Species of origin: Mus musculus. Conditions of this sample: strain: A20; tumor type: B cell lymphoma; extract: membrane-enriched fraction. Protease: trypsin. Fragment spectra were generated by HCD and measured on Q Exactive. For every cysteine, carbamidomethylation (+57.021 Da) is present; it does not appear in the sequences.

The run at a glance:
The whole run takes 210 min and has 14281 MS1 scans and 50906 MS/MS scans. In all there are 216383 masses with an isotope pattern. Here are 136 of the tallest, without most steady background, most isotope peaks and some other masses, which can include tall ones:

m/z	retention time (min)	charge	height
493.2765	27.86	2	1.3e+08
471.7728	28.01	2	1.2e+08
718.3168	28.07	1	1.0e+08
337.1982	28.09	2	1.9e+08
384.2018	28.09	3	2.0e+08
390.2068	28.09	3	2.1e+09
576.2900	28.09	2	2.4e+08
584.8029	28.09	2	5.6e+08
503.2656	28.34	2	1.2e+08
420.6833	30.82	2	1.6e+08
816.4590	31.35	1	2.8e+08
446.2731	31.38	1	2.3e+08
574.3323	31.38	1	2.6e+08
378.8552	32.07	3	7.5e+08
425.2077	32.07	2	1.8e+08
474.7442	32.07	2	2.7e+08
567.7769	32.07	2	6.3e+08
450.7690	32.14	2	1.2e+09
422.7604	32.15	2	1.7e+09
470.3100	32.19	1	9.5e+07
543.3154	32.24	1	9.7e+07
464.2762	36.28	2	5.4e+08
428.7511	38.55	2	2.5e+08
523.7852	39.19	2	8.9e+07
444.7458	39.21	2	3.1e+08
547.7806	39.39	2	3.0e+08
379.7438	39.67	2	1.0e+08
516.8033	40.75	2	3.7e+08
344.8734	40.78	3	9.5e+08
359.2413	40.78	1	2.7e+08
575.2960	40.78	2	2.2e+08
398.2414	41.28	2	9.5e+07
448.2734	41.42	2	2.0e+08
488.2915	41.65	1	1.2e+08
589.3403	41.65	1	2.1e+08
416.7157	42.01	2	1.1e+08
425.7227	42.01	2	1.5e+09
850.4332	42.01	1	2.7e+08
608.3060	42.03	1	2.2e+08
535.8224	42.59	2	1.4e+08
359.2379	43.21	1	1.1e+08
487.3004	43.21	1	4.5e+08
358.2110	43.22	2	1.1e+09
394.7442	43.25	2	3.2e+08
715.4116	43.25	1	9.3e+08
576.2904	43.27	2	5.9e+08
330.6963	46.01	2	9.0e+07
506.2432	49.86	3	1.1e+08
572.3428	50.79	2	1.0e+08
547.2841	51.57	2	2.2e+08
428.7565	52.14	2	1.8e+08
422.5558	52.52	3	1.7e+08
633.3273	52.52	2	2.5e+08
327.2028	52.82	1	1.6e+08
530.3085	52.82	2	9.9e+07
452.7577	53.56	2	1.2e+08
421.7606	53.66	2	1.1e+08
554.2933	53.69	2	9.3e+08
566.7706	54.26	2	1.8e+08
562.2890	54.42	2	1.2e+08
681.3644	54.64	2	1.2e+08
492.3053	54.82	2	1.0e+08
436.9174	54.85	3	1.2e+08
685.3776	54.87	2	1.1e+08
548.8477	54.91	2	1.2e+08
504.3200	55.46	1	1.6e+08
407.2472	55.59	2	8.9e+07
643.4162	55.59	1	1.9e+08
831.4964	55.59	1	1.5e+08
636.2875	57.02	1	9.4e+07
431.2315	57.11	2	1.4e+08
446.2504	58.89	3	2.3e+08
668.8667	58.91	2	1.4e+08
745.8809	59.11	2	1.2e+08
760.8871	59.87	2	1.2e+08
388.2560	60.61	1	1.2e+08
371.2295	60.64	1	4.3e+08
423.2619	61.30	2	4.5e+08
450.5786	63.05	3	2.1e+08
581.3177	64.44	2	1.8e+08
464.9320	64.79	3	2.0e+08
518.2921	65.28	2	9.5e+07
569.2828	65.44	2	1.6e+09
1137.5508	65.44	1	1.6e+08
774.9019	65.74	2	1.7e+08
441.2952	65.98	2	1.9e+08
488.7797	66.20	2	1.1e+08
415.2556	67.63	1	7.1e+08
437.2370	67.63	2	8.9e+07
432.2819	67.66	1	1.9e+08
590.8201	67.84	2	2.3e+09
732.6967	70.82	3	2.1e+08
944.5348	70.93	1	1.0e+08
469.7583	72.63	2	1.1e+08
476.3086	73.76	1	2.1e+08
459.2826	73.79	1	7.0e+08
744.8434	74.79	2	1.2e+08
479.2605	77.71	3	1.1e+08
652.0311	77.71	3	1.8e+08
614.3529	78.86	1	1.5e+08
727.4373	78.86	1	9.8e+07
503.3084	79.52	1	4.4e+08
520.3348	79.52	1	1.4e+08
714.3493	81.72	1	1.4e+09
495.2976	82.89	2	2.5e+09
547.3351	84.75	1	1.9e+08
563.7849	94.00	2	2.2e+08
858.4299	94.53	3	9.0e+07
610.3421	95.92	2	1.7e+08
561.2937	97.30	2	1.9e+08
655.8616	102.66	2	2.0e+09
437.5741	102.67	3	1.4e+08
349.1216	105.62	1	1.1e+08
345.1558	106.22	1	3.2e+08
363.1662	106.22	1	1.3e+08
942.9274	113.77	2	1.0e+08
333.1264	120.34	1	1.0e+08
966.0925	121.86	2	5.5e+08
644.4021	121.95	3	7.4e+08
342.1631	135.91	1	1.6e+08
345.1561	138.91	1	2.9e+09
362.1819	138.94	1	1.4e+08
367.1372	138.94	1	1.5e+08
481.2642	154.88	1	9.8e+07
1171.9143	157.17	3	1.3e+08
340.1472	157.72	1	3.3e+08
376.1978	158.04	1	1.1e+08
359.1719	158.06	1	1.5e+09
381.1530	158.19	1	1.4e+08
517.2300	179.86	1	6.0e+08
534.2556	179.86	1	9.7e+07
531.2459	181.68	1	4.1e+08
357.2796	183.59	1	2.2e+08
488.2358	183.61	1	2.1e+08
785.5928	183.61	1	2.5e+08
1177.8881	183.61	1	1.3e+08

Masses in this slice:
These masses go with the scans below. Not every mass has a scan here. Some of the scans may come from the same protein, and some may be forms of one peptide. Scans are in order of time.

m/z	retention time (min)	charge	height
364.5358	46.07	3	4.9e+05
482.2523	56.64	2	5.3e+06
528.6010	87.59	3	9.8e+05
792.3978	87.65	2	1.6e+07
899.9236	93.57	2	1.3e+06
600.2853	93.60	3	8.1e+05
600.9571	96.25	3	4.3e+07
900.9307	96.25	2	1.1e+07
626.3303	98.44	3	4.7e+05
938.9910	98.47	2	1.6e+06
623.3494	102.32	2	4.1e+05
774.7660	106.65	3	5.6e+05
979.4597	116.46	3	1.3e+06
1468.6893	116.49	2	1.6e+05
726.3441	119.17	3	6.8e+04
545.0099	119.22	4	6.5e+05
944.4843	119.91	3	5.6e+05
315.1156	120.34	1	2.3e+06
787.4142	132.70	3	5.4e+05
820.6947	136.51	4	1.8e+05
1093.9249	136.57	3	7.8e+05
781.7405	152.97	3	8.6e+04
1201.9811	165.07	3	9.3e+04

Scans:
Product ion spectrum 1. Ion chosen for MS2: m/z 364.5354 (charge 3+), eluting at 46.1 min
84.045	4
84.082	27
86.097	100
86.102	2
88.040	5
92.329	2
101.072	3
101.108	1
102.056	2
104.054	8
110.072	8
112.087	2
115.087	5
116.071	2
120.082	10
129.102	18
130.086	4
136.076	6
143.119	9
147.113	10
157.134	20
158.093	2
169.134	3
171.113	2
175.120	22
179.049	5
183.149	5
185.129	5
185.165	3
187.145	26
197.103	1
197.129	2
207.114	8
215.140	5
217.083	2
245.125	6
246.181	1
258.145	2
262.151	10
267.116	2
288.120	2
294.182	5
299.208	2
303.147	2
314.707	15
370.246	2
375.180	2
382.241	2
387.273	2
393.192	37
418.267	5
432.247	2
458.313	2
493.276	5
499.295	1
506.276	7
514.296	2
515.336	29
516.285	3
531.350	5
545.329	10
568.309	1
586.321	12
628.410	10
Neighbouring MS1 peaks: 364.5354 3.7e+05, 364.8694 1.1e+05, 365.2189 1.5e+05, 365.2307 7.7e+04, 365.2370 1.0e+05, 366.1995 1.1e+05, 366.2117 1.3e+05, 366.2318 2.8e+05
Peak assignments: 175.120 -> y1 +R | 262.151 -> y2 +S | 393.192 -> y3 +M | 506.276 -> y4 +I | 299.208 -> b3 +KAV | 258.145 -> b5^2+ +TD | 586.321 -> b6 +A | 158.093 -> y1-NH3 | 245.125 -> y2-NH3 | 375.180 -> y3-H2O | 382.241 -> b4-H2O | 568.309 -> b6-H2O | 101.108 -> a1 | 143.119 -> internal AV-CO | 157.134 -> internal AI-CO | 171.113 -> internal AV | 185.129 -> internal AI | 217.083 -> internal TD | 288.120 -> internal TDA | 84.082 -> immonium K-NH3 | 86.097 -> immonium L/I | 88.040 -> immonium D | 104.054 -> immonium M | 112.087 -> immonium R-NH3
Rank 1: KAVTDAIMSR - 0.99
Protein: E3 ubiquitin-protein ligase synoviolin (Syvn1, Q9DBY1)

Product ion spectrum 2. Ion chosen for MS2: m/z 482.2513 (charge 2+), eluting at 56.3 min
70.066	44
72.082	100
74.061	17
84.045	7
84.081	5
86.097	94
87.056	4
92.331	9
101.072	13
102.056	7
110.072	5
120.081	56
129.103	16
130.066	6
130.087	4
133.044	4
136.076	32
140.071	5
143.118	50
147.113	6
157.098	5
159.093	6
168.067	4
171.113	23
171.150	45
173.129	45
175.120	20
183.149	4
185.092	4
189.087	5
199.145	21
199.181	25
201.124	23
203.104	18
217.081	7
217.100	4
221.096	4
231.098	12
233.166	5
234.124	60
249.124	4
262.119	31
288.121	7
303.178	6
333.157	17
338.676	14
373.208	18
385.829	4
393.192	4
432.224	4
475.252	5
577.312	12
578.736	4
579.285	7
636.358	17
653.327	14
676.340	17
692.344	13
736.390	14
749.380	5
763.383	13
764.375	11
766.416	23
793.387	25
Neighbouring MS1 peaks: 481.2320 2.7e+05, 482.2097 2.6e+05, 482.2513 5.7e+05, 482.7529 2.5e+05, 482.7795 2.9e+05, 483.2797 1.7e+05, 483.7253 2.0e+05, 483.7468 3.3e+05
Relative to scan 1, this peptide measures about 128.10 Da lighter. Shared peaks include that scan's y1 and y3. Moved by the same mass: scan 1's b3 to 171.113 (b2 here).
Peak assignments: 175.120 -> y1 +R | 393.192 -> y3 +MS | 577.312 -> y5 +AI | 692.344 -> y6 +D | 793.387 -> y7 +T | 171.113 -> b2 +AV | 143.118 -> a2 | 288.121 -> internal TDA | 72.082 -> immonium V | 74.061 -> immonium T | 86.097 -> immonium L/I
Rank 1: AVTDAIMSR - 0.98
Protein: E3 ubiquitin-protein ligase synoviolin (Syvn1, Q9DBY1)

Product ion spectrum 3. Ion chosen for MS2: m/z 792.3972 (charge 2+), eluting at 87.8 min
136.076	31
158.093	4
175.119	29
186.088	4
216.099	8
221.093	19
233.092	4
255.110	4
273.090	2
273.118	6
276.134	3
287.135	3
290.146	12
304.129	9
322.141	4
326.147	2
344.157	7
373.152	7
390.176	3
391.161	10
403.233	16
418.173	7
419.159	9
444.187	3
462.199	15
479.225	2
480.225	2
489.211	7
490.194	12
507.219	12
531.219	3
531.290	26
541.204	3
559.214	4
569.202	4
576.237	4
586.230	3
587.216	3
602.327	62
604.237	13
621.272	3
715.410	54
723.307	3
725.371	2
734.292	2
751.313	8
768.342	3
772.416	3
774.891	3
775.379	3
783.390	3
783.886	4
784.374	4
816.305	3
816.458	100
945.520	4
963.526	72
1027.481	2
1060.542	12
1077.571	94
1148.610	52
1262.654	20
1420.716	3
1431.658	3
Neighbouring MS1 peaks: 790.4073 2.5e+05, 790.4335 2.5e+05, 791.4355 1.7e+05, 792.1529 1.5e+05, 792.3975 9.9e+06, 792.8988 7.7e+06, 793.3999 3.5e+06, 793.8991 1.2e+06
Peak assignments: 175.119 -> y1 +R | 290.146 -> y2 +D | 403.233 -> y3 +L | 531.290 -> y4 +Q | 602.327 -> y5 +A | 715.410 -> y6 +L | 816.458 -> y7 +T | 963.526 -> y8 +F | 1077.571 -> y9 +N | 1148.610 -> y10 +A | 1262.654 -> y11 +N | 1420.716 -> y13 +GT | 221.093 -> b2 +YG | 322.141 -> b3 +T | 507.219 -> b5 +NA | 158.093 -> y1-NH3 | 273.118 -> y2-NH3 | 945.520 -> y8-H2O | 1060.542 -> y9-NH3 | 304.129 -> b3-H2O | 418.173 -> b4-H2O | 419.159 -> b4-NH3 | 489.211 -> b5-H2O | 490.194 -> b5-NH3 | 604.237 -> b6-NH3 | 751.313 -> b7-NH3 | 479.225 -> a5 | 783.390 -> precursor-H2O^2+ | 783.886 -> precursor-NH3^2+ | 186.088 -> internal NA | 216.099 -> internal TN | 287.135 -> internal TNA | 344.157 -> internal GTNA | 136.076 -> immonium Y
Rank 1: YGTNANFTLAQLDR - 0.99
Protein: Putative gag-pol protein (gag-pol, A0A346I7J8)

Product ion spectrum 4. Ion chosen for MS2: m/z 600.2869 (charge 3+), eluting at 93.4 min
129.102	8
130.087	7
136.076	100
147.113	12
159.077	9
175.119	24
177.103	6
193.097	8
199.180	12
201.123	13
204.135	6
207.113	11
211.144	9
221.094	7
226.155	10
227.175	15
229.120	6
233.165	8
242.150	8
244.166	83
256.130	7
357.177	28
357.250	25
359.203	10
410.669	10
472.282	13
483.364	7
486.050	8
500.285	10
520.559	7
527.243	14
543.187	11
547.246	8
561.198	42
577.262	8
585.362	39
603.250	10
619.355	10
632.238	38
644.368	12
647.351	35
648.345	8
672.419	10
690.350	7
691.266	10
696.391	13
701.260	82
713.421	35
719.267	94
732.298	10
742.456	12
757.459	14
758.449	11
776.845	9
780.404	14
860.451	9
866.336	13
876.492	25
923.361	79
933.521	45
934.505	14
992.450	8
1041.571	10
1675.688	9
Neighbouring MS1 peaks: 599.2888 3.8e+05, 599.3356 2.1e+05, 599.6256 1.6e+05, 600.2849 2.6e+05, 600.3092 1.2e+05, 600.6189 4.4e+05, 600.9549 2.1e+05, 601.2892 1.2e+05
Peak assignments: 147.113 -> y1 +K | 244.166 -> y2 +P | 357.250 -> y3 +L | 472.282 -> y4 +D | 585.362 -> y5 +L | 713.421 -> y6 +Q | 876.492 -> y7 +Y | 561.198 -> b5 | 632.238 -> b6 +A | 719.267 -> b7 +S | 866.336 -> b8 +F | 923.361 -> b9 +G | 129.102 -> y1-H2O | 130.087 -> y1-NH3 | 226.155 -> y2-H2O | 696.391 -> y6-NH3 | 543.187 -> b5-H2O | 701.260 -> b7-H2O | 159.077 -> internal SA | 193.097 -> internal GY-CO | 201.123 -> internal LD-CO | 211.144 -> internal LP | 221.094 -> internal GY | 229.120 -> internal LD | 242.150 -> internal QL | 357.177 -> internal QLD | 136.076 -> immonium Y
Rank 1: M[+15.9949]QDT[-18.0106]SASFGYQLDLPK - 0.30 / M[+15.9949]QD[-18.0106]TSASFGYQLDLPK - 0.30 / M[+15.9949]QDTS[-18.0106]ASFGYQLDLPK - 0.25 / M[+15.9949]QDTSAS[-18.0106]FGYQLDLPK - 0.05
Protein: Mitochondrial import receptor subunit TOM40 homolog (Tomm40, Q9QYA2)

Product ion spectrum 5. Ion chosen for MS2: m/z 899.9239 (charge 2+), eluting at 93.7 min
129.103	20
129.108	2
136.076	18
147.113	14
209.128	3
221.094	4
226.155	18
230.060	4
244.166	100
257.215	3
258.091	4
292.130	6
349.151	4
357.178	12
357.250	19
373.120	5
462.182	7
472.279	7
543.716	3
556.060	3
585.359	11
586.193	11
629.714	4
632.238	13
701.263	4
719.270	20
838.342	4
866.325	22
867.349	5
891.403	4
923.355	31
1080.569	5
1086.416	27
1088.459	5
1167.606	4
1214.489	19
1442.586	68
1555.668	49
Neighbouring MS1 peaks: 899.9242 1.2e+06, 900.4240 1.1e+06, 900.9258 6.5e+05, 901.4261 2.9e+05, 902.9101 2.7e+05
Peak assignments: 147.113 -> y1 +K | 244.166 -> y2 +P | 357.250 -> y3 +L | 472.279 -> y4 +D | 585.359 -> y5 +L | 1080.569 -> y9 | 1167.606 -> y10 +S | 373.120 -> b3 +M[+15.9949]QD[-18.0106] | 632.238 -> b6 +TSA | 719.270 -> b7 +S | 866.325 -> b8 +F | 923.355 -> b9 +G | 1086.416 -> b10 +Y | 1214.489 -> b11 +Q | 1442.586 -> b13 +LD | 1555.668 -> b14 +L | 129.103 -> y1-H2O | 226.155 -> y2-H2O | 258.091 -> b2-H2O | 701.263 -> b7-H2O | 838.342 -> a8 | 891.403 -> precursor-NH3^2+ | 221.094 -> internal GY | 292.130 -> internal YQ | 349.151 -> internal GYQ | 357.178 -> internal QLD | 136.076 -> immonium Y
Rank 1: M[+15.9949]QD[-18.0106]TSASFGYQLDLPK - 0.65 / M[+15.9949]QDT[-18.0106]SASFGYQLDLPK - 0.10 / M[+15.9949]QDTS[-18.0106]ASFGYQLDLPK - 0.10 / anything else - 0.15
Protein: Mitochondrial import receptor subunit TOM40 homolog (Tomm40, Q9QYA2), if the peptide is right

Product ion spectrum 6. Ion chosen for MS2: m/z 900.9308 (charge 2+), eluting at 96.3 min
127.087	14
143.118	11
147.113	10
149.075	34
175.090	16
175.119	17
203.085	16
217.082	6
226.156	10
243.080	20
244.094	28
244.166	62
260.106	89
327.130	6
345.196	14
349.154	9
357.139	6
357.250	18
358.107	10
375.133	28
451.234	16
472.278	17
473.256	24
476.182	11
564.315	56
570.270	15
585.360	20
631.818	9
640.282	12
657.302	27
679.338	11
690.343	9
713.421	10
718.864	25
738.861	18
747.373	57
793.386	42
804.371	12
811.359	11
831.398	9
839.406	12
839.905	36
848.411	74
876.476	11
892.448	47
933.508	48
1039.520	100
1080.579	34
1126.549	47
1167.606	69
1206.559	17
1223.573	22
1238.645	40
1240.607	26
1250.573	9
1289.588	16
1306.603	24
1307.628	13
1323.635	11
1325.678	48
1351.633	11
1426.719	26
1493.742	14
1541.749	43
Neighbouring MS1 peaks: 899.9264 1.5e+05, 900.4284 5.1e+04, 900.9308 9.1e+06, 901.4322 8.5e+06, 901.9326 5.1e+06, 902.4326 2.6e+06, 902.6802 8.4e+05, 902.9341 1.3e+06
Peak assignments: 147.113 -> y1 +K | 244.166 -> y2 +P | 357.250 -> y3 +L | 472.278 -> y4 +D | 585.360 -> y5 +L | 713.421 -> y6 +Q | 876.476 -> y7 +Y | 933.508 -> y8 +G | 1080.579 -> y9 +F | 1167.606 -> y10 +S | 1238.645 -> y11 +A | 1325.678 -> y12 +S | 1426.719 -> y13 +T | 1541.749 -> y14 +D | 260.106 -> b2 +MQ | 375.133 -> b3 +D | 476.182 -> b4 +T | 226.156 -> y2-H2O | 243.080 -> b2-NH3 | 358.107 -> b3-NH3 | 349.154 -> internal GYQ
Rank 1: MQDTSASFGYQLDLPK - 0.99
Protein: Mitochondrial import receptor subunit TOM40 homolog (Tomm40, Q9QYA2)

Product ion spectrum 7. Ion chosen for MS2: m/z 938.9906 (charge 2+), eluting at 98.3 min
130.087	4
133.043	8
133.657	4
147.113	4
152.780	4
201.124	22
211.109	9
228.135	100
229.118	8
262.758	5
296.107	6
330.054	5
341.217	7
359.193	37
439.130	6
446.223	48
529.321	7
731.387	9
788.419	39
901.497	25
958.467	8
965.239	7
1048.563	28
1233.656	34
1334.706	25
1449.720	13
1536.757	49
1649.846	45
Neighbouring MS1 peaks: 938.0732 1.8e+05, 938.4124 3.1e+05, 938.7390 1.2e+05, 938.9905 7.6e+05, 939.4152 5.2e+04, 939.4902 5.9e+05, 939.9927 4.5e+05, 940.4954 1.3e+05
Peak assignments: 147.113 -> y1 +K | 359.193 -> y3 +PD | 446.223 -> y4 +S | 731.387 -> y7 +SVV | 788.419 -> y8 +G | 901.497 -> y9 +L | 1048.563 -> y10 +F | 1233.656 -> y12 +GQ | 1334.706 -> y13 +T | 1449.720 -> y14 +D | 1536.757 -> y15 +S | 1649.846 -> y16 +I | 228.135 -> b2 +VQ | 341.217 -> b3 +I | 130.087 -> y1-NH3 | 211.109 -> b2-NH3 | 958.467 -> b9-H2O | 201.124 -> internal IS
Rank 1: VQISDTGQFLGSVVSPDK - 0.99
Protein: Putative gag-pol protein (gag-pol, A0A346I7J8)

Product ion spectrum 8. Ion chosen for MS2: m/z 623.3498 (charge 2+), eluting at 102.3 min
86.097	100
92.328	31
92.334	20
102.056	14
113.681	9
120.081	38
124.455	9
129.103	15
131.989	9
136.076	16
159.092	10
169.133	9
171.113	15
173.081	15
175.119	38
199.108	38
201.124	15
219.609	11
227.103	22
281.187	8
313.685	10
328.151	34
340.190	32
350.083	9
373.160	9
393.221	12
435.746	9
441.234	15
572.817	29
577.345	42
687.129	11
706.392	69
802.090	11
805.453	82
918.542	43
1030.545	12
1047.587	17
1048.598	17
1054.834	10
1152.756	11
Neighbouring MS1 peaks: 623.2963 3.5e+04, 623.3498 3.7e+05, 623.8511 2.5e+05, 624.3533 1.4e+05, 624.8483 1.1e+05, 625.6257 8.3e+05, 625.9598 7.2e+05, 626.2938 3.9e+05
Peak assignments: 175.119 -> y1 +R | 393.221 -> y3 +AF | 577.345 -> y5 +AL | 706.392 -> y6 +E | 805.453 -> y7 +V | 918.542 -> y8 +L | 1047.587 -> y9 +E | 572.817 -> y10^2+ +P | 199.108 -> b2 +TP | 328.151 -> b3 +E | 441.234 -> b4 +L | 1030.545 -> y9-NH3 | 171.113 -> a2 | 227.103 -> internal PE | 340.190 -> internal PEL | 86.097 -> immonium L/I | 102.056 -> immonium E | 120.081 -> immonium F | 1048.598 -> y9 isotope
Rank 1: TPELVEALAFR - 0.99
Protein: Constitutive coactivator of PPAR-gamma-like protein 1 (FAM120A, Q6A0A9)

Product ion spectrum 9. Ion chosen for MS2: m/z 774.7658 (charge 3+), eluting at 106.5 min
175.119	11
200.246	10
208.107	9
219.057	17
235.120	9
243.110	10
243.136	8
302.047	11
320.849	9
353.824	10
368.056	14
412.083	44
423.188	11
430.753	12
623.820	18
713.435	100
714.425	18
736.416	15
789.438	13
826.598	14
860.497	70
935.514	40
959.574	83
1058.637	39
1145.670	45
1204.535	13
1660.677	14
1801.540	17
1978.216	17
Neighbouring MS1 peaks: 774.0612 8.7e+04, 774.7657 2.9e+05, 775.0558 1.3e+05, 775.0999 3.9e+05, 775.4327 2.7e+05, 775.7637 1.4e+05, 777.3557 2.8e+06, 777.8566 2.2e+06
Peak assignments: 175.119 -> y1 +R | 713.435 -> y6 | 860.497 -> y7 +F | 430.753 -> y7^2+ | 959.574 -> y8 +V | 1058.637 -> y9 +V | 1145.670 -> y10 +S | 235.120 -> b2 +HP | 736.416 -> b6 | 935.514 -> b8 +AQ | 789.438 -> b7-H2O | 623.820 -> b11-H2O^2+ | 243.110 -> internal QN
Rank 1: HPILQFAQNQSVVFPQITVR - 0.90
Protein: Putative gag-pol protein (gag-pol, A0A346I7J8)

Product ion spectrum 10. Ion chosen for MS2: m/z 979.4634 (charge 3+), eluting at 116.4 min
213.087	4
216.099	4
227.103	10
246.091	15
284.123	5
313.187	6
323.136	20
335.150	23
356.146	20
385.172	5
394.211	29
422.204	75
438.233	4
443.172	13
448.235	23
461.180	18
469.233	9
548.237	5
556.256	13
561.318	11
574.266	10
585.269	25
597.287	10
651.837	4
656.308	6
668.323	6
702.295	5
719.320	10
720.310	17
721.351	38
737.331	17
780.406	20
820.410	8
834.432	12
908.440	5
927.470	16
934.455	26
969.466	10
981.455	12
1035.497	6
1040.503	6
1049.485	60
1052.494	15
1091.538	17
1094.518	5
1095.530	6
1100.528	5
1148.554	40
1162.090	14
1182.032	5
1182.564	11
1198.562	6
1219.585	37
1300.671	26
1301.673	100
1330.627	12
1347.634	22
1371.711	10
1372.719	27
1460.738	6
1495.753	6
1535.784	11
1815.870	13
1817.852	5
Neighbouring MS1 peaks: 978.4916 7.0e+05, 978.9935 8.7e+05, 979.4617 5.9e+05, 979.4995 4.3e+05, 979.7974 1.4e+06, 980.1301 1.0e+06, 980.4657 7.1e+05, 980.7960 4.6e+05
Peak assignments: 335.150 -> y2 +CR | 448.235 -> y3 +I | 561.318 -> y4 +I | 721.351 -> y5 +C | 820.410 -> y6 +V | 934.455 -> y7 +N | 1049.485 -> y8 +D | 1148.554 -> y9 +V | 1219.585 -> y10 +A | 1347.634 -> y11 +Q | 1460.738 -> y12 +L | 1815.870 -> y15 +PEE | 908.440 -> y15^2+ | 1100.528 -> y19^2+ | 246.091 -> b2 +NM | 461.180 -> b4 +NT | 574.266 -> b5 +L | 737.331 -> b6 +Y | 1330.627 -> y11-NH3 | 443.172 -> b4-H2O | 556.256 -> b5-H2O | 719.320 -> b6-H2O | 720.310 -> b6-NH3 | 213.087 -> internal PD | 216.099 -> internal NT | 227.103 -> internal PE | 284.123 -> internal PDA | 313.187 -> internal LQA | 356.146 -> internal PEE | 385.172 -> internal PDAT | 469.233 -> internal PEEL | 597.287 -> internal PEELQ | 668.323 -> internal PEELQA
Rank 1: NMNTLYPDATPEELQAVDNVCIICR - 0.99
Protein: E3 ubiquitin-protein ligase synoviolin (Syvn1, Q9DBY1)

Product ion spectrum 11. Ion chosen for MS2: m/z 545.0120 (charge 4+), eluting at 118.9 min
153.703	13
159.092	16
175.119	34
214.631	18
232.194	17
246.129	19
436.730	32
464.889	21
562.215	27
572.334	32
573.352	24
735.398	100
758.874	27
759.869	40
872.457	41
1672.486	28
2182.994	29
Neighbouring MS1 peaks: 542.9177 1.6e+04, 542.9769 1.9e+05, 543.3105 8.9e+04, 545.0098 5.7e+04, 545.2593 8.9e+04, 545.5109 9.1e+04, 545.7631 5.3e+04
Peak assignments: 175.119 -> y1 +R | 572.334 -> y4 +FLH | 735.398 -> y5 +Y | 872.457 -> y6 +H | 436.730 -> y6^2+ | 758.874 -> y11^2+ | 562.215 -> b5 | 246.129 -> a2 | 159.092 -> immonium W
Rank 1: CLGCAVIEDTWHYFLHR - 0.90
Protein: Methylsterol monooxygenase 1 (Msmo1, Q9CRA4)

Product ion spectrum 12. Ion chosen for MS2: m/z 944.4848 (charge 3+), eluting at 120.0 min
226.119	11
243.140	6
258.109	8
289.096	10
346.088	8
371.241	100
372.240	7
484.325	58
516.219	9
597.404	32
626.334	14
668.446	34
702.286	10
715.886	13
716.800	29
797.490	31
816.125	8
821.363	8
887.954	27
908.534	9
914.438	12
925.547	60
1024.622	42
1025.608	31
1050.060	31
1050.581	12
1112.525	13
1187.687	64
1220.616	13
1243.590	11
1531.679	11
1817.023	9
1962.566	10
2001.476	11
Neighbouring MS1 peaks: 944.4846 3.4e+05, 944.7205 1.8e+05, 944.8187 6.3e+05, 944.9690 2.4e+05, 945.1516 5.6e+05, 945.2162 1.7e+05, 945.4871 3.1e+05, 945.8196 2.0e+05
Peak assignments: 371.241 -> y3 +PVR | 484.325 -> y4 +L | 597.404 -> y5 +L | 668.446 -> y6 +A | 797.490 -> y7 +E | 925.547 -> y8 +Q | 1024.622 -> y9 +V | 1187.687 -> y10 +Y | 626.334 -> b6 | 914.438 -> b9 +SNS | 1112.525 -> b11 +PT | 1243.590 -> b12 +M | 1531.679 -> b14 +CQ | 908.534 -> y8-NH3 | 226.119 -> internal PQ | 258.109 -> internal QE | 289.096 -> internal CQ
Rank 1: VLPQGMSNSPTMCQLYVQEALLPVR - 0.99
Protein: Putative gag-pol protein (gag-pol, A0A346I7J8)

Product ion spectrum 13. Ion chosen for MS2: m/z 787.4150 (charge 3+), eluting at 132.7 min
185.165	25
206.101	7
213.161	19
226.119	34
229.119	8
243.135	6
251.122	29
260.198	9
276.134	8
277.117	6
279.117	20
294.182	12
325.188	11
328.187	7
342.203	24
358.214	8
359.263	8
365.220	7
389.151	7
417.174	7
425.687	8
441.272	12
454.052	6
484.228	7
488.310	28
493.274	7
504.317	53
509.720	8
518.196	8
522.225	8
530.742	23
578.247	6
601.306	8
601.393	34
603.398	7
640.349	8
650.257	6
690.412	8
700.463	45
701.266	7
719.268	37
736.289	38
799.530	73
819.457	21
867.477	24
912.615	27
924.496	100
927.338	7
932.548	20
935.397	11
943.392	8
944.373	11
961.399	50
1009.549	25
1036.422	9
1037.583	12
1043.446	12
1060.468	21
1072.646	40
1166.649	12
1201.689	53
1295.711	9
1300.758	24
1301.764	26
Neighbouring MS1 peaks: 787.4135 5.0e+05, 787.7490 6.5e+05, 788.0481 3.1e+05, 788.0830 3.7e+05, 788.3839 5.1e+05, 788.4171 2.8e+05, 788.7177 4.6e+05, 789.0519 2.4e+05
Peak assignments: 260.198 -> y2 +LK | 359.263 -> y3 +V | 488.310 -> y4 +E | 601.393 -> y5 +L | 700.463 -> y6 +V | 799.530 -> y7 +V | 912.615 -> y8 +L | 1072.646 -> y9 +C | 1201.689 -> y10 +E | 1300.758 -> y11 +V | 736.289 -> b6 | 961.399 -> b8 +PQ | 1060.468 -> b9 +V | 389.151 -> b3-NH3 | 719.268 -> b6-NH3 | 943.392 -> b8-H2O | 944.373 -> b8-NH3 | 1043.446 -> b9-NH3 | 226.119 -> internal PQ | 229.119 -> internal VE | 243.135 -> internal LE | 325.188 -> internal PQV | 342.203 -> internal VLE | 441.272 -> internal VVLE | 1301.764 -> y11 isotope
Rank 1: QYNENSPQVVECLVVLEVLK - 0.99
Protein: Putative gag-pol protein (gag-pol, A0A346I7J8)
Probably mixed in: IVDDCGGAFTMGTIGGGIFQAFK, charge 3, m/z 788.05; its peaks: 213.161 -> b2 | 294.182 -> y2 | 328.187 -> b3 | 365.220 -> y3 | 640.349 -> y5 | 867.477 -> y8 | 924.496 -> y9 | 935.397 -> b9 | 1037.583 -> y10

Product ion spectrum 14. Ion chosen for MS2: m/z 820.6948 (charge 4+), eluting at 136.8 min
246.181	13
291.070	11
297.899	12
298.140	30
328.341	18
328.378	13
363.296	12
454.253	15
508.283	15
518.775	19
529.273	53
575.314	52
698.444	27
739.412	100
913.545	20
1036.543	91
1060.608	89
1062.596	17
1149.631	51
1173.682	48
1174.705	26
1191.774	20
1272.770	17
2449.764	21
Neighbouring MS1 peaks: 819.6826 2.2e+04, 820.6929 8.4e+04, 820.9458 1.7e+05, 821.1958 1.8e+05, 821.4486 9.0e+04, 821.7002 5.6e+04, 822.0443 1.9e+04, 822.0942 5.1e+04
Peak assignments: 246.181 -> y2 +VK | 698.444 -> y6 | 913.545 -> y8 +TN | 1060.608 -> y9 +F | 1173.682 -> y10 +I | 1272.770 -> y11 +V | 529.273 -> b5 | 739.412 -> b7 +PL | 454.253 -> b9^2+ +PA | 1036.543 -> b10 +E | 518.775 -> b10^2+ | 1149.631 -> b11 +I | 575.314 -> b11^2+ | 298.140 -> internal PAE
Rank 1: RDGSIPLPAEILAGGCAGGSQVIFTNPLEIVK - 0.90
Protein: Electrogenic aspartate/glutamate antiporter SLC25A12, mitochondrial (Slc25a12, Q8BH59)

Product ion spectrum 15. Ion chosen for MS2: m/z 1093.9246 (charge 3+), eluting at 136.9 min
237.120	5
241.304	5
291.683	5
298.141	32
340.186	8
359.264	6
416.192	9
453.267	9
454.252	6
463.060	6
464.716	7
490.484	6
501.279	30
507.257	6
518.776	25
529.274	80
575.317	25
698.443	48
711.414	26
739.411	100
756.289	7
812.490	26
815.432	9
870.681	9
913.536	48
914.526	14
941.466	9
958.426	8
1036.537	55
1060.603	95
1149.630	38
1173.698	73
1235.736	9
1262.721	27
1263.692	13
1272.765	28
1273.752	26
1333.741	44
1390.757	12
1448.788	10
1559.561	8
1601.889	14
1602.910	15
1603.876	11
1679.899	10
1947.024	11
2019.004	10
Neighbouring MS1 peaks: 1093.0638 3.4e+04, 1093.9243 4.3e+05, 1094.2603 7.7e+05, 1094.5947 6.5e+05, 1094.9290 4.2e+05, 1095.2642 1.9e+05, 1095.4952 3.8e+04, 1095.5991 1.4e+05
Same neutral mass as scan 14, in a different charge state and at about the same time. Shared peaks include that scan's b10^2+, b11, b11^2+, y6, y8, y9, y10 and y11.
Peak assignments: 359.264 -> y3 +IVK | 698.443 -> y6 +PLE | 812.490 -> y7 +N | 913.536 -> y8 +T | 1060.603 -> y9 +F | 1173.698 -> y10 +I | 1272.765 -> y11 +V | 1601.889 -> y15 | 1947.024 -> y19 | 416.192 -> b4 | 529.274 -> b5 +I | 739.411 -> b7 +PL | 454.252 -> b9^2+ +PA | 1036.537 -> b10 +E | 518.776 -> b10^2+ | 1149.630 -> b11 +I | 575.317 -> b11^2+ | 1262.721 -> b12 +L | 1333.741 -> b13 +A | 1390.757 -> b14 +G | 501.279 -> a5 | 711.414 -> a7 | 298.141 -> internal PAE | 340.186 -> internal PLE
Rank 1: RDGSIPLPAEILAGGCAGGSQVIFTNPLEIVK - 0.99
Protein: Electrogenic aspartate/glutamate antiporter SLC25A12, mitochondrial (Slc25a12, Q8BH59)

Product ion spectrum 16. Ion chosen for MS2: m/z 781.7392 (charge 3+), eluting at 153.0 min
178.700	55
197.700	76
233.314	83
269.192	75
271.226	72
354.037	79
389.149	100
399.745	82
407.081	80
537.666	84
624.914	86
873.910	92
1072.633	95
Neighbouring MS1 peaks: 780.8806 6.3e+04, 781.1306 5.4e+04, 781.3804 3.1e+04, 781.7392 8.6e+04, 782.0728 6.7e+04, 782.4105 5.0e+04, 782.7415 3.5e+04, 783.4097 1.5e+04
Peak assignments: 1072.633 -> y9 | 389.149 -> b3 +[-17.0265]-QYN
Rank 1: [-17.0265]-QYNENSPQVVECLVVLEVLK - 0.60 / anything else - 0.40
Protein: Putative gag-pol protein (gag-pol, A0A346I7J8), if the peptide is right

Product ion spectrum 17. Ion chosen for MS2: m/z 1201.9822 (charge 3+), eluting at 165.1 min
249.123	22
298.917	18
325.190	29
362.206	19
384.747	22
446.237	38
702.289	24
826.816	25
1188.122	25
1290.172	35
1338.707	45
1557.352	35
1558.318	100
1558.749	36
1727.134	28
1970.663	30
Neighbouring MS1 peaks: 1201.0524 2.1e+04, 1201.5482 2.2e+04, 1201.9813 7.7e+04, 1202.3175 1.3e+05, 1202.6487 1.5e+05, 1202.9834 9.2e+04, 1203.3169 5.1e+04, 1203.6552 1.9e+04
Peak assignments: 446.237 -> y4 | 1188.122 -> y22^2+ | 1338.707 -> y25^2+ +VSD | 1557.352 -> y29^2+ | 249.123 -> b2 +TF | 362.206 -> b3 +L | 384.747 -> y7-H2O^2+
Rank 1: TFLEPLNIVSDSCYVVNAVNLLEVAGVIKPSSR - 0.60 / anything else - 0.40
Protein: a variant or close relative of Putative gag-pol protein (gag-pol, A0A346I7J8), if the peptide is right

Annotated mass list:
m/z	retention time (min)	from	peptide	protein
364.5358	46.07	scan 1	KAVTDAIMSR	Syvn1
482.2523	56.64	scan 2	AVTDAIMSR	Syvn1
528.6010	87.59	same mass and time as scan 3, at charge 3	YGTNANFTLAQLDR	gag-pol
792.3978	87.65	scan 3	YGTNANFTLAQLDR	gag-pol
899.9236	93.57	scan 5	M[+15.9949]QD[-18.0106]TSASFGYQLDLPK (uncertain)	Tomm40, if the peptide is right
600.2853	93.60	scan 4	M[+15.9949]QDT[-18.0106]SASFGYQLDLPK (site uncertain)	Tomm40
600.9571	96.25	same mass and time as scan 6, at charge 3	MQDTSASFGYQLDLPK	Tomm40
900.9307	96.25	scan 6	MQDTSASFGYQLDLPK	Tomm40
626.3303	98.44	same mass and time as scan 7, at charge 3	VQISDTGQFLGSVVSPDK	gag-pol
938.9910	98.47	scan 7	VQISDTGQFLGSVVSPDK	gag-pol
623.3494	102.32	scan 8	TPELVEALAFR	FAM120A
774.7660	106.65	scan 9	HPILQFAQNQSVVFPQITVR	gag-pol
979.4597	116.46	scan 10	NMNTLYPDATPEELQAVDNVCIICR	Syvn1
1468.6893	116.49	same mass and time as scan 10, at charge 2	NMNTLYPDATPEELQAVDNVCIICR	Syvn1
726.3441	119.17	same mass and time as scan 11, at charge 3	CLGCAVIEDTWHYFLHR	Msmo1
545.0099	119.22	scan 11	CLGCAVIEDTWHYFLHR	Msmo1
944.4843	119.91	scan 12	VLPQGMSNSPTMCQLYVQEALLPVR	gag-pol
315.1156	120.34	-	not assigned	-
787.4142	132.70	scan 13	QYNENSPQVVECLVVLEVLK	gag-pol
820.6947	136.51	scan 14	RDGSIPLPAEILAGGCAGGSQVIFTNPLEIVK	Slc25a12
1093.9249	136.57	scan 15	RDGSIPLPAEILAGGCAGGSQVIFTNPLEIVK	Slc25a12
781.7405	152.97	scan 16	[-17.0265]-QYNENSPQVVECLVVLEVLK (uncertain)	gag-pol, if the peptide is right
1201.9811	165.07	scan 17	TFLEPLNIVSDSCYVVNAVNLLEVAGVIKPSSR (uncertain)	a variant or close relative of gag-pol, if the peptide is right

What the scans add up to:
- Scans 1, 2 and 10: 3 peptides of E3 ubiquitin-protein ligase synoviolin (Syvn1, Q9DBY1). These scans cover residues 257-266 and 271-295 of its 612 residues.
- Scans 3, 7, 9, 12 and 13: 5 peptides of Putative gag-pol protein (gag-pol, A0A346I7J8). These scans cover residues 237-250, 327-351, 399-416, 604-623 and 654-673 of its 1067 residues. Scans 16 and 17 may belong here too.